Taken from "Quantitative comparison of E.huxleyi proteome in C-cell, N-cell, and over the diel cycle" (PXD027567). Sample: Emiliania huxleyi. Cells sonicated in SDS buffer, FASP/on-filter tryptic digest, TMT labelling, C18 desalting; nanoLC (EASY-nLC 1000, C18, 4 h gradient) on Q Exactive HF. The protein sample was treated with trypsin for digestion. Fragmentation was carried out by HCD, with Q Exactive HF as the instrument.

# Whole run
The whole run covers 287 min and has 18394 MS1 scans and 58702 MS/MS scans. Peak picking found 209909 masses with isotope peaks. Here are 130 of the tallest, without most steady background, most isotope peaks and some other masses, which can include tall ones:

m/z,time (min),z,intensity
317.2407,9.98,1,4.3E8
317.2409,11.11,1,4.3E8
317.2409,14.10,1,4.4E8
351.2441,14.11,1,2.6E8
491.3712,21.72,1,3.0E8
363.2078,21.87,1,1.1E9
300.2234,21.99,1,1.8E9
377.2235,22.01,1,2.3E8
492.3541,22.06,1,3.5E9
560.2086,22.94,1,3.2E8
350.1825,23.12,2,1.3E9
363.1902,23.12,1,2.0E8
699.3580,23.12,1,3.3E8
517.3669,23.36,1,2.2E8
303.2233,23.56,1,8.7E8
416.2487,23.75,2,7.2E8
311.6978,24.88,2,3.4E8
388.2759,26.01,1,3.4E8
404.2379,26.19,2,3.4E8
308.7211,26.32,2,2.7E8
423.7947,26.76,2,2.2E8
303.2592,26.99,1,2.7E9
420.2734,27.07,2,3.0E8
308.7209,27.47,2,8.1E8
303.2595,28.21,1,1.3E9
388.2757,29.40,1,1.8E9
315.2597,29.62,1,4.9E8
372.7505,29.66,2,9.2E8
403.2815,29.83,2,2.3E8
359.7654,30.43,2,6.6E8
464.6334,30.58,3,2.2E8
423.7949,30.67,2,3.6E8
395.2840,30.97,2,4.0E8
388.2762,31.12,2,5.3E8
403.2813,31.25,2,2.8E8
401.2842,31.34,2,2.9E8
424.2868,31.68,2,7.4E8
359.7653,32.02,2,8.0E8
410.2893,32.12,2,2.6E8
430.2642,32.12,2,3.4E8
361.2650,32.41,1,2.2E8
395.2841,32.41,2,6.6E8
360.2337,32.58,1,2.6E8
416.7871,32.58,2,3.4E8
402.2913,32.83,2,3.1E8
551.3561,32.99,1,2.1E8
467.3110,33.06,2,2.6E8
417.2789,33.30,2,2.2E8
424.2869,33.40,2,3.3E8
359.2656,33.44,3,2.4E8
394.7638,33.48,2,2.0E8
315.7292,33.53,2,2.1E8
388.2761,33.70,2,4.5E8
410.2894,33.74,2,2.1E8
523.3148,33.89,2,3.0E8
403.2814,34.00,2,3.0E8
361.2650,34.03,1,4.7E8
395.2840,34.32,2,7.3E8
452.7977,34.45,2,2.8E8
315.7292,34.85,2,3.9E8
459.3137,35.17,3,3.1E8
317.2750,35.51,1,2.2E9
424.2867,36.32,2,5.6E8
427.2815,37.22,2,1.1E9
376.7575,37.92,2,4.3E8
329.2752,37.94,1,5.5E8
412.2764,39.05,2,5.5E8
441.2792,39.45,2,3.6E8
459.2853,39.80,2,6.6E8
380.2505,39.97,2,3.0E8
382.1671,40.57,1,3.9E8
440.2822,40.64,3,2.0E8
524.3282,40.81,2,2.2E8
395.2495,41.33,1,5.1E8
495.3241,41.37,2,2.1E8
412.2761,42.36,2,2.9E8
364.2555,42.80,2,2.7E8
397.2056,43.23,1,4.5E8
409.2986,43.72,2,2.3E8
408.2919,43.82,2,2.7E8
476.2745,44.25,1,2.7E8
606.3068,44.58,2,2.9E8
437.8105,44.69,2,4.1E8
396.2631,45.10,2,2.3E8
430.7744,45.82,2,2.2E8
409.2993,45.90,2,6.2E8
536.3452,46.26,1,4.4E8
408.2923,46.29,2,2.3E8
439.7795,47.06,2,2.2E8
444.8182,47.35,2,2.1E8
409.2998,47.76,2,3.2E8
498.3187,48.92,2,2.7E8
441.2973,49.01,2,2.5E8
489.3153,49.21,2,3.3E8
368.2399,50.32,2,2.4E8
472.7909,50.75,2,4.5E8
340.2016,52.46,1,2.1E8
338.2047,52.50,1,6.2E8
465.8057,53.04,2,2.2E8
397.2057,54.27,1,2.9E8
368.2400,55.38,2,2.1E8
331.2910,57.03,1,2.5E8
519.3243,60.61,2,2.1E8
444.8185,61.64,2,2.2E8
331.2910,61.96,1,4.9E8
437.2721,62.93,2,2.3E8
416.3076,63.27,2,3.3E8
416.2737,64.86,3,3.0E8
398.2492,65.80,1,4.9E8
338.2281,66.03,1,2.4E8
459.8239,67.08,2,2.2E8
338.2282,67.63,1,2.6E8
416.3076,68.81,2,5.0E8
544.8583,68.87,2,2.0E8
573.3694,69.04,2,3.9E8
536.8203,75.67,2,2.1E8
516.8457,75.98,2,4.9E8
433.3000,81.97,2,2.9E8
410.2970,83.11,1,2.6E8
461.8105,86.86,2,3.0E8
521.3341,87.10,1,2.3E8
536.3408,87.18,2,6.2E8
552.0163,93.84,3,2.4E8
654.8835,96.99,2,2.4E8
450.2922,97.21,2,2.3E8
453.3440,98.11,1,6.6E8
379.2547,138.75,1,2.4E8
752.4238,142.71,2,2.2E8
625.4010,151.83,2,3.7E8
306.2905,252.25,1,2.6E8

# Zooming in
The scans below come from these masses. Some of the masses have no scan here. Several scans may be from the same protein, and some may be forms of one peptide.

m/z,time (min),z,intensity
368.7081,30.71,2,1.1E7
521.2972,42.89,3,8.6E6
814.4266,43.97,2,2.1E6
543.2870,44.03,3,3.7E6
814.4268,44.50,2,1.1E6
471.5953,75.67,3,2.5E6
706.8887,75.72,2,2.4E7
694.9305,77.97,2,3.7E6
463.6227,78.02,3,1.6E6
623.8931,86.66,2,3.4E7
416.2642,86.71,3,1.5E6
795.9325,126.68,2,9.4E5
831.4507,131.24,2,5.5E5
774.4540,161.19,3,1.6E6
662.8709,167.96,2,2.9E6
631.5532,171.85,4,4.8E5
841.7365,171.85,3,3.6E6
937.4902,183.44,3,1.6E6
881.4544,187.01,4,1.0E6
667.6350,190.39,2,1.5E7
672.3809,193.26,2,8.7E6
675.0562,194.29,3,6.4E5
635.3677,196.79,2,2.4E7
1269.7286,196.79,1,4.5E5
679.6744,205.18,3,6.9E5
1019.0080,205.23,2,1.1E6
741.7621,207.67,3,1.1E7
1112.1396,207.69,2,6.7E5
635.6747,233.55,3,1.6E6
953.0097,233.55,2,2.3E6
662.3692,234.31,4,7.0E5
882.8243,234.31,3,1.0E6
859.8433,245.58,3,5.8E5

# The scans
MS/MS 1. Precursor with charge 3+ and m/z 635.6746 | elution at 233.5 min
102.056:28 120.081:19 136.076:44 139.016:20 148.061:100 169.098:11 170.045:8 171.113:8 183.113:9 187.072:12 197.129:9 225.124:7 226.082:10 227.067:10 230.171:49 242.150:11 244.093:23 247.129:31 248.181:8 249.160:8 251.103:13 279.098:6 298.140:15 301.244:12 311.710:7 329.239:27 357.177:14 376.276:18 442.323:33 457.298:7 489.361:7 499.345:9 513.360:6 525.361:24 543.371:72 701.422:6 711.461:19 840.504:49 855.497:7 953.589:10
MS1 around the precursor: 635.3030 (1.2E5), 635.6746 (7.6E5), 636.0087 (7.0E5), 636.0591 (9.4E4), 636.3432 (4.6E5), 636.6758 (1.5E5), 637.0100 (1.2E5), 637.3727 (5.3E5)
Top hit: [TMT6plex]-VLTPAEIQDYLGEVE
Match confidence: 99%
Protein: Proteasome alpha-type subunits domain-containing protein (EMIHUDRAFT_462164, R1G171)
Peak assignments:
102.056  Imm-E
136.076  Imm-Y
148.061  y(1)
169.098  internal PA
171.113  internal LG
187.072  internal GE
230.171  whole tag
242.150  internal IQ
244.093  internal QD
247.129  y(2)
251.103  internal DY-CO
279.098  internal DY
298.140  internal PAE
301.244  a(1)
329.239  b(1)
357.177  internal IQD
442.323  b(2)
525.361  b(3)-H2O
543.371  b(3)
711.461  b(5)
840.504  b(6)
953.589  b(7)

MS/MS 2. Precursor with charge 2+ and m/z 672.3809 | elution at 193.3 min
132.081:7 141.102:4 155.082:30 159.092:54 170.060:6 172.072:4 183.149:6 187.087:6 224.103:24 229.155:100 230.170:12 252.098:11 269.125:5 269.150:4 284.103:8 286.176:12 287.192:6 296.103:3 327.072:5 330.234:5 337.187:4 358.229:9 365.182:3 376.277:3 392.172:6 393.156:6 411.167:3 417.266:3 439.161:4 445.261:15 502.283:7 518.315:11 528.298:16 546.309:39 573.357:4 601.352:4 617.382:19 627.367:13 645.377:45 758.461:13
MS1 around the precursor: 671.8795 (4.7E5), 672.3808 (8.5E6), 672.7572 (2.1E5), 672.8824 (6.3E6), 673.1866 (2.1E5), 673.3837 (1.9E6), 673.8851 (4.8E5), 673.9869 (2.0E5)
Top hit: [TMT6plex]-GASTVIWNGPL
Match confidence: 99%
Protein: Phosphoglycerate kinase (EMIHUDRAFT_442739, R1F8J4)
Peak assignments:
155.082  internal GP
159.092  Imm-W
172.072  internal NG
229.155  y(2)
230.170  whole tag
269.125  internal NGP
286.176  y(3)
287.192  b(1)
330.234  a(2)
358.229  b(2)
417.266  a(3)
445.261  b(3)
518.315  a(4)
528.298  b(4)-H2O
546.309  b(4)
617.382  a(5)
627.367  b(5)-H2O
645.377  b(5)
758.461  b(6)

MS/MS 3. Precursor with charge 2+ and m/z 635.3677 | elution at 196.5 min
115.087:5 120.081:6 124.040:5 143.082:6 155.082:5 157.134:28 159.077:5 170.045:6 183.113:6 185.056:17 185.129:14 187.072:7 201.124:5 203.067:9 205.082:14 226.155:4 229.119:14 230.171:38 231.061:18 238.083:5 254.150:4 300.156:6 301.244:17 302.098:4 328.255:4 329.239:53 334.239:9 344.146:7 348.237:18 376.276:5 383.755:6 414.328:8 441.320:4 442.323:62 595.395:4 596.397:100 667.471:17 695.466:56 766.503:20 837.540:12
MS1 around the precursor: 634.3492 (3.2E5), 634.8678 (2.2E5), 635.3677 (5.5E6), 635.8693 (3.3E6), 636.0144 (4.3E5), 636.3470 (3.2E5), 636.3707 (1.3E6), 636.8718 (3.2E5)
Top hit: [TMT6plex]-VLPGVAALDDA
Match confidence: 99%
Protein: Phosphoglycerate kinase (EMIHUDRAFT_442739, R1F8J4)
Peak assignments:
115.087  internal AA-CO
143.082  internal AA
155.082  internal PG
157.134  internal AL-CO
185.129  internal AL
187.072  y(2)-H2O
201.124  internal LD-CO
203.067  internal DD-CO
205.082  y(2)
229.119  internal LD
230.171  whole tag
231.061  internal DD
254.150  internal PGV
300.156  internal ALD
301.244  a(1)
302.098  y(3)-H2O
329.239  b(1)
344.146  internal LDD
414.328  a(2)
442.323  b(2)
596.397  b(4)
667.471  a(5)
695.466  b(5)
766.503  b(6)
837.540  b(7)

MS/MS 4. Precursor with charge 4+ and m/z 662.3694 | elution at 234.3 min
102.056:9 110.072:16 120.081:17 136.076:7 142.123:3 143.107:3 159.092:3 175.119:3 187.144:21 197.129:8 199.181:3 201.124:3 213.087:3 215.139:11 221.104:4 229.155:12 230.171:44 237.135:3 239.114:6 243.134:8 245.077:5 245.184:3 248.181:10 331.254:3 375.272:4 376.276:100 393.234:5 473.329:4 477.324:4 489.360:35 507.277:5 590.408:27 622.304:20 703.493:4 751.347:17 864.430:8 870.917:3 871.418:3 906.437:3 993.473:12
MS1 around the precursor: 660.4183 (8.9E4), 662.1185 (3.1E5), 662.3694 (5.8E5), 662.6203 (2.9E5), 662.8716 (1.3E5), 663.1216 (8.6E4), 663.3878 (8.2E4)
Top hit: [TMT6plex]-YNDELELEDAVHTALLTLK[TMT6plex] via the M+1 peak
Match confidence: 99%
Protein: Proteasome alpha-type subunits domain-containing protein (EMIHUDRAFT_462164, R1G171)
Peak assignments:
102.056  Imm-E
110.072  Imm-H
136.076  Imm-Y
187.144  internal LT-CO
197.129  internal LT-H2O
215.139  internal LT
221.104  internal HT-H2O
230.171  whole tag
237.135  internal VH
239.114  internal HT
243.134  internal EL
245.077  internal DE
245.184  y(2) 2+
376.276  y(1)
393.234  b(1)
489.360  y(2)
507.277  b(2)
590.408  y(3)
622.304  b(3)
703.493  y(4)
751.347  b(4)
864.430  b(5)
870.917  b(13)-H2O 2+
871.418  b(13)-NH3 2+
906.437  b(14)-H2O 2+
993.473  b(6)

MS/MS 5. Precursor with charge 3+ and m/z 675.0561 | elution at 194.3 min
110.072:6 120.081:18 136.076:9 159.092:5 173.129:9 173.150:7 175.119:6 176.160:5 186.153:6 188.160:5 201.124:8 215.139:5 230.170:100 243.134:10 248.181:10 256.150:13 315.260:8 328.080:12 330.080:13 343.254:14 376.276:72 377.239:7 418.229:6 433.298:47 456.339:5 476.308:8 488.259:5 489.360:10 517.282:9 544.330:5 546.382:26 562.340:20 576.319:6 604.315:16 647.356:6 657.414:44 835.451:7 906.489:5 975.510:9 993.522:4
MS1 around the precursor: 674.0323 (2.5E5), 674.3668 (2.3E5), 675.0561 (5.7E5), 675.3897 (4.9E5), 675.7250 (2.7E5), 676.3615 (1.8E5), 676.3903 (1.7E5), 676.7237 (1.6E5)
Top hit: [TMT6plex]-FVSTGGGASLELLEGK[TMT6plex]
Match confidence: 99%
Protein: Phosphoglycerate kinase (EMIHUDRAFT_442739, R1F8J4)
Peak assignments:
120.081  Imm-F
173.129  internal SL-CO
201.124  internal SL
215.139  internal LE-CO
230.170  whole tag
243.134  internal LE
376.276  y(1)
377.239  b(1)
433.298  y(2)
476.308  b(2)
544.330  y(3)-H2O
562.340  y(3)
657.414  y(4)-H2O
835.451  b(7)
906.489  b(8)
975.510  b(9)-H2O
993.522  b(9)

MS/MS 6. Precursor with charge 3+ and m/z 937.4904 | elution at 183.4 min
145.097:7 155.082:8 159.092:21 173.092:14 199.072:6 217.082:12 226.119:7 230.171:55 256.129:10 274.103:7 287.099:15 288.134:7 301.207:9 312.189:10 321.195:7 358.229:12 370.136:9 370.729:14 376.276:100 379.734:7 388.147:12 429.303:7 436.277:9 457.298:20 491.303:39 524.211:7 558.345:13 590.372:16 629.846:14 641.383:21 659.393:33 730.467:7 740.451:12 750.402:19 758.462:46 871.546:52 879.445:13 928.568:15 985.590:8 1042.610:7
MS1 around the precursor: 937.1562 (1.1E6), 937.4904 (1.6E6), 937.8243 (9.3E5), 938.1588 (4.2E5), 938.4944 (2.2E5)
Top hit: [TMT6plex]-AGVTTVIGGGDTATAAATWEC[Carbamidomethyl]VDK[TMT6plex] via the M+1 peak
Match confidence: 99%
Protein: Phosphoglycerate kinase (EMIHUDRAFT_442739, R1F8J4)
Peak assignments:
145.097  internal TA-CO
155.082  internal TA-H2O
159.092  Imm-W
173.092  internal TA
199.072  internal DT-H2O
217.082  internal DT
230.171  whole tag
274.103  internal GDT
287.099  internal GGGD
288.134  internal TW
301.207  b(1)
358.229  b(2)
376.276  y(1)
429.303  a(3)
457.298  b(3)
491.303  y(2)
558.345  b(4)
590.372  y(3)
641.383  b(5)-H2O
659.393  b(5)
730.467  a(6)
740.451  b(6)-H2O
750.402  y(4)
758.462  b(6)
871.546  b(7)
879.445  y(5)
928.568  b(8)
985.590  b(9)
1042.610  b(10)

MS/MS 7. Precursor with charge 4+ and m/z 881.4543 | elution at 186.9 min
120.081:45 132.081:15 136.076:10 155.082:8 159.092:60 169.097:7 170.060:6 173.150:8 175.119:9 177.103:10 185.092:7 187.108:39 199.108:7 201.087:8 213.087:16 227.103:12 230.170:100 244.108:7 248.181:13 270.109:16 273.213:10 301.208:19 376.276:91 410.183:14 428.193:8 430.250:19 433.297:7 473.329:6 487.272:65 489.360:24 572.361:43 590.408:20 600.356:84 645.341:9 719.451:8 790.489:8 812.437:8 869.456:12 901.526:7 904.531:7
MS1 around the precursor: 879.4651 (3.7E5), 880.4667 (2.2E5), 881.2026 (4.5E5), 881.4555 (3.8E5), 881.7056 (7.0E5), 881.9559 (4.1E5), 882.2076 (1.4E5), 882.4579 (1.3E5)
Top hit: [TMT6plex]-AEGIPDGWEGFDC[Carbamidomethyl]GPESNK[TMT6plex]LNAETIK[TMT6plex] via the M+1 peak
Match confidence: 99%
Protein: Phosphoglycerate kinase (EMIHUDRAFT_442739, R1F8J4)
Peak assignments:
120.081  Imm-F
155.082  internal GP
159.092  Imm-W
185.092  internal PD-CO
199.108  internal PE-CO
201.087  internal AE
213.087  internal PD
227.103  internal PE
230.170  whole tag
244.108  internal GW
270.109  internal PDG
273.213  a(1)
301.208  b(1)
376.276  y(1)
430.250  b(2)
487.272  b(3)
489.360  y(2)
572.361  a(4)
590.408  y(3)
600.356  b(4)
719.451  y(4)
790.489  y(5)
812.437  b(6)
869.456  b(7)
901.526  y(12) 2+
904.531  y(6)

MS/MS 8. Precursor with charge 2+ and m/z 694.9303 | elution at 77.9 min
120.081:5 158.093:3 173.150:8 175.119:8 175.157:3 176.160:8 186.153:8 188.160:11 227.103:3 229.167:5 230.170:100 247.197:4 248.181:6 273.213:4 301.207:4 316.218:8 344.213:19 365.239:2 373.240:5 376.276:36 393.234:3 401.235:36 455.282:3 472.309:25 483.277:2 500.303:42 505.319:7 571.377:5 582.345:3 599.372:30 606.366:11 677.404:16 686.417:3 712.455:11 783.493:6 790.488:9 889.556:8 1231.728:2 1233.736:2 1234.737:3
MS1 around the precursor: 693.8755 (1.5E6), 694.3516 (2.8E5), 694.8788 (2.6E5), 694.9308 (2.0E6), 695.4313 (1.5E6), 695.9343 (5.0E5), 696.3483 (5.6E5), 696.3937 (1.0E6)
Top hit: [TMT6plex]-NGVVIATEK[TMT6plex]
Match confidence: 99%
Protein: Proteasome alpha-type subunits domain-containing protein (EMIHUDRAFT_462164, R1G171)
Peak assignments:
230.170  whole tag
316.218  a(1)
344.213  b(1)
373.240  a(2)
376.276  y(1)
401.235  b(2)
472.309  a(3)
483.277  b(3)-NH3
500.303  b(3)
505.319  y(2)
571.377  a(4)
582.345  b(4)-NH3
599.372  b(4)
606.366  y(3)
677.404  y(4)
686.417  prec-NH3 2+
712.455  b(5)
783.493  b(6)
790.488  y(5)
889.556  y(6)

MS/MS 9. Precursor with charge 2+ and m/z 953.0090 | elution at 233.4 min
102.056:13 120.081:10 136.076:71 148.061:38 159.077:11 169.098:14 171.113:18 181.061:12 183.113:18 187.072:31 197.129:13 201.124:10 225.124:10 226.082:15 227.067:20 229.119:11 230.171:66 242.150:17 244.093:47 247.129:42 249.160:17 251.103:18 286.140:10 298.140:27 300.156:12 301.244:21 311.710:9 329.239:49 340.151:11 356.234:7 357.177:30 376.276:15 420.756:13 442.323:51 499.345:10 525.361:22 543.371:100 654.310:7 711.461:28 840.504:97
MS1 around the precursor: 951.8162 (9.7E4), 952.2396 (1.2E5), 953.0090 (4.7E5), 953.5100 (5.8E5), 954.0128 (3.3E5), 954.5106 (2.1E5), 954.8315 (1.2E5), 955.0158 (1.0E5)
The same neutral mass as scan 1, in a different charge state and at about the same time. The peaks in common include scan 1's b(1), b(2), b(3), b(5), b(6), y(1) and y(2).
Top hit: [TMT6plex]-VLTPAEIQDYLGEVE
Match confidence: 99%
Protein: Proteasome alpha-type subunits domain-containing protein (EMIHUDRAFT_462164, R1G171)
Peak assignments:
102.056  Imm-E
136.076  Imm-Y
148.061  y(1)
159.077  internal GE-CO
169.098  internal PA
171.113  internal LG
187.072  internal GE
229.119  y(2)-H2O
230.171  whole tag
242.150  internal IQ
244.093  internal QD
247.129  y(2)
286.140  internal GEV
298.140  internal PAE
300.156  internal LGE
301.244  a(1)
329.239  b(1)
357.177  internal IQD
442.323  b(2)
525.361  b(3)-H2O
543.371  b(3)
654.310  internal PAEIQD
711.461  b(5)
840.504  b(6)

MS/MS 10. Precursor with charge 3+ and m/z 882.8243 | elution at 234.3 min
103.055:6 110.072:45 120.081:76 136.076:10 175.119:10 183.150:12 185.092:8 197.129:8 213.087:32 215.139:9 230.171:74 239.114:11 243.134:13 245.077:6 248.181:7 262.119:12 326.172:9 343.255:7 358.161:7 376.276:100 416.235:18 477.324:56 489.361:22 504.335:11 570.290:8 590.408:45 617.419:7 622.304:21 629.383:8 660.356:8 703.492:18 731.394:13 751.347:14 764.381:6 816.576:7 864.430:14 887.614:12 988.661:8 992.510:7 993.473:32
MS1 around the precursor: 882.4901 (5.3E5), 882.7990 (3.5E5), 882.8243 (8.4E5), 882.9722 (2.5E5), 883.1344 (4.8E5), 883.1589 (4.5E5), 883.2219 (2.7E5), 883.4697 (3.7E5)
Top hit: [TMT6plex]-YNDELELEDAVHTALLTLK[TMT6plex] via the M+1 peak
Match confidence: 99%
Protein: Proteasome alpha-type subunits domain-containing protein (EMIHUDRAFT_462164, R1G171)
Peak assignments:
110.072  Imm-H
136.076  Imm-Y
197.129  internal LT-H2O
215.139  internal LT
230.171  whole tag
239.114  internal HT
243.134  internal EL
245.077  internal DE
358.161  internal DEL
376.276  y(1)
489.361  y(2)
590.408  y(3)
622.304  b(3)
703.492  y(4)
751.347  b(4)
816.576  y(5)
864.430  b(5)
887.614  y(6)
988.661  y(7)
993.473  b(6)

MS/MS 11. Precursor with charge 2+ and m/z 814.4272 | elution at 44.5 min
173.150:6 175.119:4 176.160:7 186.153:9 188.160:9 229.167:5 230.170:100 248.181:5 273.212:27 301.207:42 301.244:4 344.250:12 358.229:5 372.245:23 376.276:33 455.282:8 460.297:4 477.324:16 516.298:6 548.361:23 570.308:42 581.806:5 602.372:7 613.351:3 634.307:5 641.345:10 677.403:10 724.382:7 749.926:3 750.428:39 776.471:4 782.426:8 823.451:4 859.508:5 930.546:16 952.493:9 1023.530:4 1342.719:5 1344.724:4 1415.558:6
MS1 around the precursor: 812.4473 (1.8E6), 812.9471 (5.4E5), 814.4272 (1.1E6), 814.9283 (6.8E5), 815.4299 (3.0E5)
Top hit: [TMT6plex]-AAM[Oxidation]DAM[Oxidation]VEATK[TMT6plex]
Match confidence: 99%
Protein: Phosphoglycerate kinase (EMIHUDRAFT_442739, R1F8J4)
Peak assignments:
230.170  whole tag
273.212  a(1)
301.207  b(1)
344.250  a(2)
372.245  b(2)
376.276  y(1)
455.282  b(3)-CH4SO
460.297  y(2)-NH3
477.324  y(2)
548.361  y(3)
570.308  b(4)-CH4SO
634.307  b(4)
641.345  b(5)-CH4SO
677.403  y(4)
776.471  y(5)
782.426  prec-CH4SO 2+
859.508  y(6)-CH4SO
930.546  y(7)-CH4SO

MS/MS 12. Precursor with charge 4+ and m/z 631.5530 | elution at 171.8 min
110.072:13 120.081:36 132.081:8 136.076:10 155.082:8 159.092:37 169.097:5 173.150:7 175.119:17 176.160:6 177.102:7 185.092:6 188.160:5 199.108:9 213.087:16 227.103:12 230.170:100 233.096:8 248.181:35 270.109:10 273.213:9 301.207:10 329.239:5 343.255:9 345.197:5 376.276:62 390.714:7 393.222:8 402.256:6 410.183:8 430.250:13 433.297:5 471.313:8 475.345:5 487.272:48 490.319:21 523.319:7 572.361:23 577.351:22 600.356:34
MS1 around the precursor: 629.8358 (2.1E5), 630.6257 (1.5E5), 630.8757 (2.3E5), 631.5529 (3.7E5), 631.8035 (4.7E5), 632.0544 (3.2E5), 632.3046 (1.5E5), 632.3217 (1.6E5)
Top hit: [TMT6plex]-AEGIPDGWEGFDC[Carbamidomethyl]GPESNK[TMT6plex]
Match confidence: 90%
Protein: Phosphoglycerate kinase (EMIHUDRAFT_442739, R1F8J4)
Peak assignments:
120.081  Imm-F
155.082  internal GP
159.092  Imm-W
185.092  internal PD-CO
199.108  internal PE-CO
213.087  internal PD
227.103  internal PE
230.170  whole tag
270.109  internal PDG
273.213  a(1)
301.207  b(1)
376.276  y(1)
393.222  y(5)-H2O 2+
402.256  a(2)
430.250  b(2)
487.272  b(3)
490.319  y(2)
572.361  a(4)
577.351  y(3)
600.356  b(4)

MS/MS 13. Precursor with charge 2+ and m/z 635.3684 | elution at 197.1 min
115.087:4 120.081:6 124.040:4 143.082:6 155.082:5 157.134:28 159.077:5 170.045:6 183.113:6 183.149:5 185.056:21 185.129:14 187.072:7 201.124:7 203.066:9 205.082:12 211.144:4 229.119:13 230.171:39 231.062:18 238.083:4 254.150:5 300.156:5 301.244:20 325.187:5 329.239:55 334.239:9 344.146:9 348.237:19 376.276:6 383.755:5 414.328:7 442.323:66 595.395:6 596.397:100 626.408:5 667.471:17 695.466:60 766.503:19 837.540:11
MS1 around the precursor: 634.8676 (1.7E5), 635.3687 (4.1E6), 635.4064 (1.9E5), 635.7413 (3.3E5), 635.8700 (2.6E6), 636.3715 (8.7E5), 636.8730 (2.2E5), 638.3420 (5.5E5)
The same precursor as scan 3. The peaks in common include scan 3's b(1), b(2), b(4), b(5), b(6), b(7) and y(2).
Top hit: [TMT6plex]-VLPGVAALDDA
Match confidence: 99%
Protein: Phosphoglycerate kinase (EMIHUDRAFT_442739, R1F8J4)
Peak assignments:
115.087  internal AA-CO
143.082  internal AA
155.082  internal PG
157.134  internal AL-CO
183.149  internal LP-CO
185.129  internal AL
187.072  y(2)-H2O
201.124  internal LD-CO
203.066  internal DD-CO
205.082  y(2)
211.144  internal LP
229.119  internal LD
230.171  whole tag
231.062  internal DD
254.150  internal PGV
300.156  internal ALD
301.244  a(1)
325.187  internal PGVA
329.239  b(1)
344.146  internal LDD
414.328  a(2)
442.323  b(2)
596.397  b(4)
667.471  a(5)
695.466  b(5)
766.503  b(6)
837.540  b(7)

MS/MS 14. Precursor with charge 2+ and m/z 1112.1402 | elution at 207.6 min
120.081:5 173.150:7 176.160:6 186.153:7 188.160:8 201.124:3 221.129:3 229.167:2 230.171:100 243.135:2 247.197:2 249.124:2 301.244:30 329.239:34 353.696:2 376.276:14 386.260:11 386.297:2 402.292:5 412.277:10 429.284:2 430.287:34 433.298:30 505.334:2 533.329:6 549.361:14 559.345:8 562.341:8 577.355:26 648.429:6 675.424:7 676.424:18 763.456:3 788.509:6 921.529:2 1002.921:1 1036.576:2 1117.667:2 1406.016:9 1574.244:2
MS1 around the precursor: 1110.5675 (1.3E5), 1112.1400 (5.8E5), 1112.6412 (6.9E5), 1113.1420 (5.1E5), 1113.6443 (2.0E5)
Against scan 5, this peptide measures about 200.12 Da heavier. Shared peaks include scan 5's y(1), y(2) and y(3). Moved by the same mass: scan 5's b(1) to 577.355 (b(3) here), b(2) to 676.424 (b(4) here).
Top hit: [TMT6plex]-VTFVSTGGGASLELLEGK[TMT6plex]
Match confidence: 99%
Protein: Phosphoglycerate kinase (EMIHUDRAFT_442739, R1F8J4)
Peak assignments:
120.081  Imm-F
201.124  internal SL
221.129  internal TF-CO
230.171  whole tag
243.135  internal LE
249.124  internal TF
301.244  a(1)
329.239  b(1)
376.276  y(1)
402.292  a(2)
412.277  b(2)-H2O
430.287  b(2)
433.298  y(2)
549.361  a(3)
559.345  b(3)-H2O
562.341  y(3)
577.355  b(3)
648.429  a(4)
675.424  y(4)
676.424  b(4)
763.456  b(5)
788.509  y(5)
921.529  b(7)
1117.667  y(8)

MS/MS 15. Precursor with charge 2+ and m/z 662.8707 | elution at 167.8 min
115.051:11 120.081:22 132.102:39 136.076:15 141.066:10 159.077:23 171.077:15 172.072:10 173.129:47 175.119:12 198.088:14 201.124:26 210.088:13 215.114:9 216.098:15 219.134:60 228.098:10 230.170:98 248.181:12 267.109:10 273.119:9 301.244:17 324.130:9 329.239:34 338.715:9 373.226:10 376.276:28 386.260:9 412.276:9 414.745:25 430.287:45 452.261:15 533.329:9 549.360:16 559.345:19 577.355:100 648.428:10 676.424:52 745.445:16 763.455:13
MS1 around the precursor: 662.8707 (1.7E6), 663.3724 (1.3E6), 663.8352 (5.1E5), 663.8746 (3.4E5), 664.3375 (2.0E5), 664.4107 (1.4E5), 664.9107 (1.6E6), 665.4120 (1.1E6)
Relative to scan 14, this peptide measures about 898.54 Da lighter. The peaks in common include scan 14's b(1), b(2), b(3), b(4) and b(5). Shifted by that mass: scan 14's y(8) to 219.134 (y(2) here).
Top hit: [TMT6plex]-VTFVSTGGGASL
Match confidence: 99%
Protein: Phosphoglycerate kinase (EMIHUDRAFT_442739, R1F8J4)
Peak assignments:
115.051  internal GG
120.081  Imm-F
132.102  y(1)
141.066  internal TG-H2O
159.077  internal TG
172.072  internal GGG
198.088  internal TGG-H2O
201.124  y(2)-H2O
216.098  internal TGG
219.134  y(2)
230.170  whole tag
273.119  internal TGGG
301.244  a(1)
329.239  b(1)
412.276  b(2)-H2O
430.287  b(2)
549.360  a(3)
559.345  b(3)-H2O
577.355  b(3)
648.428  a(4)
676.424  b(4)
745.445  b(5)-H2O
763.455  b(5)

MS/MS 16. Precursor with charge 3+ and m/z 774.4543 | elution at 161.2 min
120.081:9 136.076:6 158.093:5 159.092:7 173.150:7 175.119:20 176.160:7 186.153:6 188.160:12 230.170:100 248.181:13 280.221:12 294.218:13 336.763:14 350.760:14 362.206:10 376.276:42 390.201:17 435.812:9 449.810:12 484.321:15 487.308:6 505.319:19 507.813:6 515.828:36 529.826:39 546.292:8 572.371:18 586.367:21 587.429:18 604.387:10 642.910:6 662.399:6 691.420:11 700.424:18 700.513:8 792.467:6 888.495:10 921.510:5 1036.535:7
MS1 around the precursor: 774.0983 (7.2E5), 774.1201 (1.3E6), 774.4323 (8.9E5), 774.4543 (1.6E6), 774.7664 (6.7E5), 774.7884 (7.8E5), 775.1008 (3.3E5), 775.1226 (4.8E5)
Top hit: [TMT6plex]-K[TMT6plex]LPTC[Carbamidomethyl]LIDETSVEK[TMT6plex] via the M+1 peak
Match confidence: 99%
Protein: Proteasome alpha-type subunits domain-containing protein (EMIHUDRAFT_462164, R1G171)
Peak assignments:
230.170  whole tag
294.218  b(1) 2+
350.760  b(2) 2+
376.276  y(1)
449.810  b(4) 2+
487.308  y(2)-H2O
505.319  y(2)
529.826  b(5) 2+
586.367  b(6) 2+
587.429  b(1)
604.387  y(3)
642.910  b(7) 2+
691.420  y(4)
700.424  b(8) 2+
700.513  b(2)
792.467  y(5)
921.510  y(6)
1036.535  y(7)

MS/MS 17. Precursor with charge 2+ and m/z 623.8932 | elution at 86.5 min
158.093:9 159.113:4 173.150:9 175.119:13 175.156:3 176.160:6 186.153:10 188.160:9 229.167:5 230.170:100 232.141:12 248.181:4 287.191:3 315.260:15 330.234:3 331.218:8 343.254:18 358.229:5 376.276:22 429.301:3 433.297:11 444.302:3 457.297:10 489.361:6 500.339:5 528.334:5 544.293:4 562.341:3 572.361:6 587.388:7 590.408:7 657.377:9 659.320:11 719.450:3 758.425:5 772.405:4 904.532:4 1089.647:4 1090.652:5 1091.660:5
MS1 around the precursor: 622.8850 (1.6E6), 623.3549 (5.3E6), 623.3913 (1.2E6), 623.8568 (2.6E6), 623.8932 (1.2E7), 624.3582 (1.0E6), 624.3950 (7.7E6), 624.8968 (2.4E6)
Top hit: [TMT6plex]-LNAETIK[TMT6plex]
Match confidence: 99%
Protein: Phosphoglycerate kinase (EMIHUDRAFT_442739, R1F8J4)
Peak assignments:
230.170  whole tag
315.260  a(1)
343.254  b(1)
376.276  y(1)
429.301  a(2)
457.297  b(2)
489.361  y(2)
500.339  a(3)
528.334  b(3)
590.408  y(3)
657.377  b(4)
719.450  y(4)
758.425  b(5)
904.532  y(6)
Likely co-fragmented peptide: [TMT6plex]-QADDLISVR (2+), giving y(1) 175.119, b(3) 544.293, y(5) 587.388, b(4) 659.320, b(5) 772.405

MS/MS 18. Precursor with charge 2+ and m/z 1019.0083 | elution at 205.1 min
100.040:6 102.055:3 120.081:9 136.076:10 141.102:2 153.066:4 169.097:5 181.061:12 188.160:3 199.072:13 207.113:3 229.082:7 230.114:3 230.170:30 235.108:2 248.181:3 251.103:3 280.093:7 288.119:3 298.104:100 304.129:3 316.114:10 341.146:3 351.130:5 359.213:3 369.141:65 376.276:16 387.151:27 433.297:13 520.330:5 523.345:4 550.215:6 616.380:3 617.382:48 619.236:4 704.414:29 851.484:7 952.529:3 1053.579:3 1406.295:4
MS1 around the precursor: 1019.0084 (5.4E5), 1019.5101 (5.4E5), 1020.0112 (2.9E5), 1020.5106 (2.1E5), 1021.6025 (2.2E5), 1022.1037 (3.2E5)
Top hit: [Acetyl]-GESAYSFSLTTFSPSGK[TMT6plex]
Match confidence: 99%
Protein: Proteasome alpha-type subunits domain-containing protein (EMIHUDRAFT_462164, R1G171)
Peak assignments:
100.040  b(1)
102.055  Imm-E
120.081  Imm-F
136.076  Imm-Y
207.113  internal AY-CO
229.082  b(2)
230.170  whole tag
235.108  internal AY
251.103  internal YS
288.119  a(3)
298.104  b(3)-H2O
316.114  b(3)
369.141  b(4)-H2O
376.276  y(1)
387.151  b(4)
433.297  y(2)
520.330  y(3)
550.215  b(5)
617.382  y(4)
619.236  b(6)-H2O
704.414  y(5)
851.484  y(6)
952.529  y(7)
1053.579  y(8)

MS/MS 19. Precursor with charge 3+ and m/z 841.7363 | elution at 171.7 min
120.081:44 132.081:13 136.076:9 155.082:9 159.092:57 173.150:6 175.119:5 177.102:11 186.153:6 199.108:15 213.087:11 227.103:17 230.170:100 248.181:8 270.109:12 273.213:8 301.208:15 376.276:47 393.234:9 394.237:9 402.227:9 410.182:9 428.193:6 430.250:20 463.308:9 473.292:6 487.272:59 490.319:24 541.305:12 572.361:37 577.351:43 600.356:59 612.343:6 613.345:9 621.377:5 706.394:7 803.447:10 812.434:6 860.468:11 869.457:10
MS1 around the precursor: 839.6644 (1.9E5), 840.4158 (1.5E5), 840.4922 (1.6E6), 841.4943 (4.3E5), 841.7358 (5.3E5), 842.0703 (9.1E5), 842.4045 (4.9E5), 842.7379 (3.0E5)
The same neutral mass as scan 12, at another charge and at about the same time. Recurring here: that scan's b(1), b(2), b(3), b(4), y(1), y(2) and y(3).
Top hit: [TMT6plex]-AEGIPDGWEGFDC[Carbamidomethyl]GPESNK[TMT6plex]
Match confidence: 99%
Protein: Phosphoglycerate kinase (EMIHUDRAFT_442739, R1F8J4)
Peak assignments:
120.081  Imm-F
155.082  internal GP
159.092  Imm-W
199.108  internal PE-CO
213.087  internal PD
227.103  internal PE
230.170  whole tag
270.109  internal PDG
273.213  a(1)
301.208  b(1)
376.276  y(1)
402.227  y(5) 2+
430.250  b(2)
473.292  y(2)-NH3
487.272  b(3)
490.319  y(2)
572.361  a(4)
577.351  y(3)
600.356  b(4)
706.394  y(4)
803.447  y(5)
812.434  b(6)
860.468  y(6)
869.457  b(7)

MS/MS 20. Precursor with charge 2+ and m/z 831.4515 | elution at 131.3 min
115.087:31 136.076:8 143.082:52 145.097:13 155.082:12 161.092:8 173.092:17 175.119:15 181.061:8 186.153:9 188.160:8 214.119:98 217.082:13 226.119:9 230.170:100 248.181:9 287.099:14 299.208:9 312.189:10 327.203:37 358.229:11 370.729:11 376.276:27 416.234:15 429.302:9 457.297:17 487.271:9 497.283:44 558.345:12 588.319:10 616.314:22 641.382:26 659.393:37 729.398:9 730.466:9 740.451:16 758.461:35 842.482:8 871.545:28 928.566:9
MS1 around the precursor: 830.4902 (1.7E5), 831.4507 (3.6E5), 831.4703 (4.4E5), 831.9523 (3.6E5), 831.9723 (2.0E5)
Top hit: [TMT6plex]-AGVTTVIGGGDTATAAA
Match confidence: 99%
Protein: Phosphoglycerate kinase (EMIHUDRAFT_442739, R1F8J4)
Peak assignments:
143.082  y(2)-H2O
161.092  y(2)
214.119  y(3)-H2O
230.170  whole tag
287.099  internal GGGD
327.203  internal VIGG
358.229  b(2)
429.302  a(3)
457.297  b(3)
558.345  b(4)
641.382  b(5)-H2O
659.393  b(5)
730.466  a(6)
740.451  b(6)-H2O
758.461  b(6)
871.545  b(7)
928.566  b(8)

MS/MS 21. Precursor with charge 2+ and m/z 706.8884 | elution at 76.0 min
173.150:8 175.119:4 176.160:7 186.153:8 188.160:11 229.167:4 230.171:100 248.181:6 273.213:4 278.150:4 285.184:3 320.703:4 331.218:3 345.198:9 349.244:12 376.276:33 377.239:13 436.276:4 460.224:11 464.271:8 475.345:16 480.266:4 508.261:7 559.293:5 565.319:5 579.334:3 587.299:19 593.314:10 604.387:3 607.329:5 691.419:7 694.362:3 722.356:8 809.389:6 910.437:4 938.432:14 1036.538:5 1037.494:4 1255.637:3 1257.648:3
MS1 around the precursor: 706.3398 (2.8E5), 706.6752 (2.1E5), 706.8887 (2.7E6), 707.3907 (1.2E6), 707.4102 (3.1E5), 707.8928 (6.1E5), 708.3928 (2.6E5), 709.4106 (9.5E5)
Top hit: [TMT6plex]-FSEESEVK[TMT6plex]
Match confidence: 99%
Protein: Phosphoglycerate kinase (EMIHUDRAFT_442739, R1F8J4)
Peak assignments:
230.171  whole tag
349.244  a(1)
376.276  y(1)
377.239  b(1)
436.276  a(2)
464.271  b(2)
475.345  y(2)
565.319  a(3)
593.314  b(3)
604.387  y(3)
691.419  y(4)
694.362  a(4)
722.356  b(4)
809.389  b(5)
910.437  a(6)
938.432  b(6)
1036.538  y(7)
1037.494  b(7)

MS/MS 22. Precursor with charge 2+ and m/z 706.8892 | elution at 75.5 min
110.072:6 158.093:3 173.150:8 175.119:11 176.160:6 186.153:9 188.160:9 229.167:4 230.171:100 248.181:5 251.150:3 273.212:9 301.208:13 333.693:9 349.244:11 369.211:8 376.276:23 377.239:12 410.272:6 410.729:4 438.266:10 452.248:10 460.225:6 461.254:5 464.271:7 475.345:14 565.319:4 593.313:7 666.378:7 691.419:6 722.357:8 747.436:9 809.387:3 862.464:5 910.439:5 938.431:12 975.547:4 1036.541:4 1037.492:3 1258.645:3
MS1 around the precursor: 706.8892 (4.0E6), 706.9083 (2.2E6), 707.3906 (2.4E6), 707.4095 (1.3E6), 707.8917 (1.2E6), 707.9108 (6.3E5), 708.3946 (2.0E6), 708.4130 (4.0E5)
The same precursor as scan 21. The peaks in common include that scan's b(4), b(5), b(6), b(7), y(1), y(2), y(4) and y(7).
Top hit: [TMT6plex]-FSEESEVK[TMT6plex]
Match confidence: 99%
Protein: Phosphoglycerate kinase (EMIHUDRAFT_442739, R1F8J4)
Peak assignments:
230.171  whole tag
349.244  a(1)
376.276  y(1)
377.239  b(1)
464.271  b(2)
475.345  y(2)
565.319  a(3)
593.313  b(3)
691.419  y(4)
722.357  b(4)
809.387  b(5)
910.439  a(6)
938.431  b(6)
1036.541  y(7)
1037.492  b(7)

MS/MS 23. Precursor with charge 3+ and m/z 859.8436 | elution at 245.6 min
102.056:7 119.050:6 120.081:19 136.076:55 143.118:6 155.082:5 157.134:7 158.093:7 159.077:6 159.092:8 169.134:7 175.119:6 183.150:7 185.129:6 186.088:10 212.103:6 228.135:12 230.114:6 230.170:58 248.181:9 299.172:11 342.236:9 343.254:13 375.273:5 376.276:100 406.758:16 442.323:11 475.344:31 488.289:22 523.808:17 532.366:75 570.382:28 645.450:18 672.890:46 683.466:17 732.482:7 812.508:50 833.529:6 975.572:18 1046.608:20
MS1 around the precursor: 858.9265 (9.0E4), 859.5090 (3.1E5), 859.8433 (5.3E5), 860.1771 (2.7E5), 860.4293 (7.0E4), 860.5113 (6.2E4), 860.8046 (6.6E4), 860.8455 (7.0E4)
Top hit: [TMT6plex]-LVQIEYALNAVATGATSLGVK[TMT6plex] via the M+1 peak
Match confidence: 99%
Protein: a variant or close relative of Proteasome alpha-type subunits domain-containing protein (EMIHUDRAFT_462164, R1G171)
Peak assignments:
102.056  Imm-E
136.076  Imm-Y
157.134  internal AL-CO
158.093  internal NA-CO
159.077  internal TG
185.129  internal AL
186.088  internal NA
212.103  internal ATG-H2O
228.135  internal VQ
230.114  internal ATG
230.170  whole tag
299.172  internal ALN
343.254  b(1)
376.276  y(1)
442.323  b(2)
475.344  y(2)
532.366  y(3)
570.382  b(3)
645.450  y(4)
683.466  b(4)
732.482  y(5)
812.508  b(5)
833.529  y(6)
975.572  b(6)
1046.608  b(7)

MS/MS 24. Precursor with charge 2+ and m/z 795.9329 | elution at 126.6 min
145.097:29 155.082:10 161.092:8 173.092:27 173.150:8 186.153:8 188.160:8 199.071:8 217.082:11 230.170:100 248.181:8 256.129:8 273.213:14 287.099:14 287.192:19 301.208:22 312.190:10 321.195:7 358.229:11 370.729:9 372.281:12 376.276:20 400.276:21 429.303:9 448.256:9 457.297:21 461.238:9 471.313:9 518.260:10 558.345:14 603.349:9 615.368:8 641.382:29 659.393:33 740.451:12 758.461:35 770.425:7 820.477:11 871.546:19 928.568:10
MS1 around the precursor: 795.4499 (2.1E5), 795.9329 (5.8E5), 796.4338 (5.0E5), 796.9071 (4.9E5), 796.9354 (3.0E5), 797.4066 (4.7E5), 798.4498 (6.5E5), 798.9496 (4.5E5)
Compared with scan 20, this peptide measures about 71.04 Da lighter. The peaks in common include scan 20's b(2), b(3), b(4), b(5), b(6), b(7), b(8) and y(2).
Top hit: [TMT6plex]-AGVTTVIGGGDTATAA
Match confidence: 99%
Protein: Phosphoglycerate kinase (EMIHUDRAFT_442739, R1F8J4)
Peak assignments:
161.092  y(2)
230.170  whole tag
273.213  a(1)
287.099  internal GGGD
301.208  b(1)
358.229  b(2)
429.303  a(3)
457.297  b(3)
558.345  b(4)
641.382  b(5)-H2O
659.393  b(5)
740.451  b(6)-H2O
758.461  b(6)
871.546  b(7)
928.568  b(8)

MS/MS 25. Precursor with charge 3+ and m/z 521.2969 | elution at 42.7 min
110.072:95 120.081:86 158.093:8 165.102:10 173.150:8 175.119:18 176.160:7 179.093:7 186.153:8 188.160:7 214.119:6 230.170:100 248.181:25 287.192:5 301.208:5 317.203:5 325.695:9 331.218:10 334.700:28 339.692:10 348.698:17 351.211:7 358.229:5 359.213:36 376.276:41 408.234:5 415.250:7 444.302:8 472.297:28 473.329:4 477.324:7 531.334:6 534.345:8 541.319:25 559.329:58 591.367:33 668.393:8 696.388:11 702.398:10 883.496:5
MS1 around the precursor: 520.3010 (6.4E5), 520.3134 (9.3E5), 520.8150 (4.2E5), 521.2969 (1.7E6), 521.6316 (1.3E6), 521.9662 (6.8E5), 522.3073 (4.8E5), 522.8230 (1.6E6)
Top hit: [TMT6plex]-EISHFQGGTK[TMT6plex]
Match confidence: 99%
Protein: Phosphoglycerate kinase (EMIHUDRAFT_442739, R1F8J4)
Peak assignments:
110.072  Imm-H
120.081  Imm-F
230.170  whole tag
331.218  a(1)
339.692  b(4)-H2O 2+
348.698  b(4) 2+
351.211  y(5)-H2O 2+
359.213  b(1)
376.276  y(1)
444.302  a(2)
472.297  b(2)
477.324  y(2)
531.334  a(3)
534.345  y(3)
541.319  b(3)-H2O
559.329  b(3)
591.367  y(4)
668.393  a(4)
696.388  b(4)
702.398  y(5)-NH3

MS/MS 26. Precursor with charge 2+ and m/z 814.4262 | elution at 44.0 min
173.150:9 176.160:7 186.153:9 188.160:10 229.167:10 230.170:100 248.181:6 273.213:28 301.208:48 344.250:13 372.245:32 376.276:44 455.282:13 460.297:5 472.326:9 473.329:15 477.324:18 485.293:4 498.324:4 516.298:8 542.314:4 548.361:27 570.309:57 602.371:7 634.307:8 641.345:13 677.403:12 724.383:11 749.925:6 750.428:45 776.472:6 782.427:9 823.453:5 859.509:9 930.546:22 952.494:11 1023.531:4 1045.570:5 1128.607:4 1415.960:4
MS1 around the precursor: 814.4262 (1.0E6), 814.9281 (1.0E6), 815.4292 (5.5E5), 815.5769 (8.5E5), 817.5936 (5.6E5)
The same precursor as scan 11. Recurring here: that scan's b(1), b(2), b(4), y(1), y(2), y(3), y(4) and y(5).
Top hit: [TMT6plex]-AAM[Oxidation]DAM[Oxidation]VEATK[TMT6plex]
Match confidence: 99%
Protein: Phosphoglycerate kinase (EMIHUDRAFT_442739, R1F8J4)
Peak assignments:
230.170  whole tag
273.213  a(1)
301.208  b(1)
344.250  a(2)
372.245  b(2)
376.276  y(1)
455.282  b(3)-CH4SO
460.297  y(2)-NH3
477.324  y(2)
548.361  y(3)
570.309  b(4)-CH4SO
634.307  b(4)
641.345  b(5)-CH4SO
677.403  y(4)
776.472  y(5)
782.427  prec-CH4SO 2+
859.509  y(6)-CH4SO
930.546  y(7)-CH4SO
1045.570  y(8)-CH4SO

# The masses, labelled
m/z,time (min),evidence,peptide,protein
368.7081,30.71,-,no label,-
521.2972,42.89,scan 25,[TMT6plex]-EISHFQGGTK[TMT6plex],Phosphoglycerate kinase (R1F8J4)
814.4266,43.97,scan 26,[TMT6plex]-AAM[Oxidation]DAM[Oxidation]VEATK[TMT6plex],Phosphoglycerate kinase (R1F8J4)
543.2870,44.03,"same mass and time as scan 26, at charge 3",[TMT6plex]-AAM[Oxidation]DAM[Oxidation]VEATK[TMT6plex],Phosphoglycerate kinase (R1F8J4)
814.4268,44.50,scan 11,[TMT6plex]-AAM[Oxidation]DAM[Oxidation]VEATK[TMT6plex],Phosphoglycerate kinase (R1F8J4)
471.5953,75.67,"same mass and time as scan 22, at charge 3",[TMT6plex]-FSEESEVK[TMT6plex],Phosphoglycerate kinase (R1F8J4)
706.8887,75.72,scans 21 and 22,[TMT6plex]-FSEESEVK[TMT6plex],Phosphoglycerate kinase (R1F8J4)
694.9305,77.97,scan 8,[TMT6plex]-NGVVIATEK[TMT6plex],Proteasome alpha-type subunits domain-containing protein (R1G171)
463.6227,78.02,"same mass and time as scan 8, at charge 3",[TMT6plex]-NGVVIATEK[TMT6plex],Proteasome alpha-type subunits domain-containing protein (R1G171)
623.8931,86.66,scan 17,[TMT6plex]-LNAETIK[TMT6plex],Phosphoglycerate kinase (R1F8J4)
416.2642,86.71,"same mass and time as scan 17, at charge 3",[TMT6plex]-LNAETIK[TMT6plex],Phosphoglycerate kinase (R1F8J4)
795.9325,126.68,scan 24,[TMT6plex]-AGVTTVIGGGDTATAA,Phosphoglycerate kinase (R1F8J4)
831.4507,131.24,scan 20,[TMT6plex]-AGVTTVIGGGDTATAAA,Phosphoglycerate kinase (R1F8J4)
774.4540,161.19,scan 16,[TMT6plex]-K[TMT6plex]LPTC[Carbamidomethyl]LIDETSVEK[TMT6plex] via the M+1 peak,Proteasome alpha-type subunits domain-containing protein (R1G171)
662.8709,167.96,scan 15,[TMT6plex]-VTFVSTGGGASL,Phosphoglycerate kinase (R1F8J4)
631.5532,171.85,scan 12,[TMT6plex]-AEGIPDGWEGFDC[Carbamidomethyl]GPESNK[TMT6plex],Phosphoglycerate kinase (R1F8J4)
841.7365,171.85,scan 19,[TMT6plex]-AEGIPDGWEGFDC[Carbamidomethyl]GPESNK[TMT6plex],Phosphoglycerate kinase (R1F8J4)
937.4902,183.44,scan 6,[TMT6plex]-AGVTTVIGGGDTATAAATWEC[Carbamidomethyl]VDK[TMT6plex] via the M+1 peak,Phosphoglycerate kinase (R1F8J4)
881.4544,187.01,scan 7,[TMT6plex]-AEGIPDGWEGFDC[Carbamidomethyl]GPESNK[TMT6plex]LNAETIK[TMT6plex] via the M+1 peak,Phosphoglycerate kinase (R1F8J4)
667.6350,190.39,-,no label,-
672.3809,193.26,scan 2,[TMT6plex]-GASTVIWNGPL,Phosphoglycerate kinase (R1F8J4)
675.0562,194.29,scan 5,[TMT6plex]-FVSTGGGASLELLEGK[TMT6plex],Phosphoglycerate kinase (R1F8J4)
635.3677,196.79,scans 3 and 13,[TMT6plex]-VLPGVAALDDA,Phosphoglycerate kinase (R1F8J4)
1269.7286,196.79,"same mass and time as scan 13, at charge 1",[TMT6plex]-VLPGVAALDDA,Phosphoglycerate kinase (R1F8J4)
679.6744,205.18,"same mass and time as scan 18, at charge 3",[Acetyl]-GESAYSFSLTTFSPSGK[TMT6plex],Proteasome alpha-type subunits domain-containing protein (R1G171)
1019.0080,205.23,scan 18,[Acetyl]-GESAYSFSLTTFSPSGK[TMT6plex],Proteasome alpha-type subunits domain-containing protein (R1G171)
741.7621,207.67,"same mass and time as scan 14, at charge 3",[TMT6plex]-VTFVSTGGGASLELLEGK[TMT6plex],Phosphoglycerate kinase (R1F8J4)
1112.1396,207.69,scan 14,[TMT6plex]-VTFVSTGGGASLELLEGK[TMT6plex],Phosphoglycerate kinase (R1F8J4)
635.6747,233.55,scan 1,[TMT6plex]-VLTPAEIQDYLGEVE,Proteasome alpha-type subunits domain-containing protein (R1G171)
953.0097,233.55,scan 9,[TMT6plex]-VLTPAEIQDYLGEVE,Proteasome alpha-type subunits domain-containing protein (R1G171)
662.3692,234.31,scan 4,[TMT6plex]-YNDELELEDAVHTALLTLK[TMT6plex] via the M+1 peak,Proteasome alpha-type subunits domain-containing protein (R1G171)
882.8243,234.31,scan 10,[TMT6plex]-YNDELELEDAVHTALLTLK[TMT6plex] via the M+1 peak,Proteasome alpha-type subunits domain-containing protein (R1G171)
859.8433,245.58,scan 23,[TMT6plex]-LVQIEYALNAVATGATSLGVK[TMT6plex] via the M+1 peak,a variant or close relative of Proteasome alpha-type subunits domain-containing protein (R1G171)

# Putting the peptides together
- Scans 1, 4, 8, 9, 10, 16, 18 and 23: 6 peptides of Proteasome alpha-type subunits domain-containing protein (EMIHUDRAFT_462164, R1G171) or of its close relatives.
- Scans 2, 3, 5, 6, 7, 11, 12, 13, 14, 15, 17, 19, 20, 21, 22, 24, 25 and 26: 14 peptides of Phosphoglycerate kinase (EMIHUDRAFT_442739, R1F8J4). These scans cover residues 295-302, 308-344 and 348-421 of its 421 residues.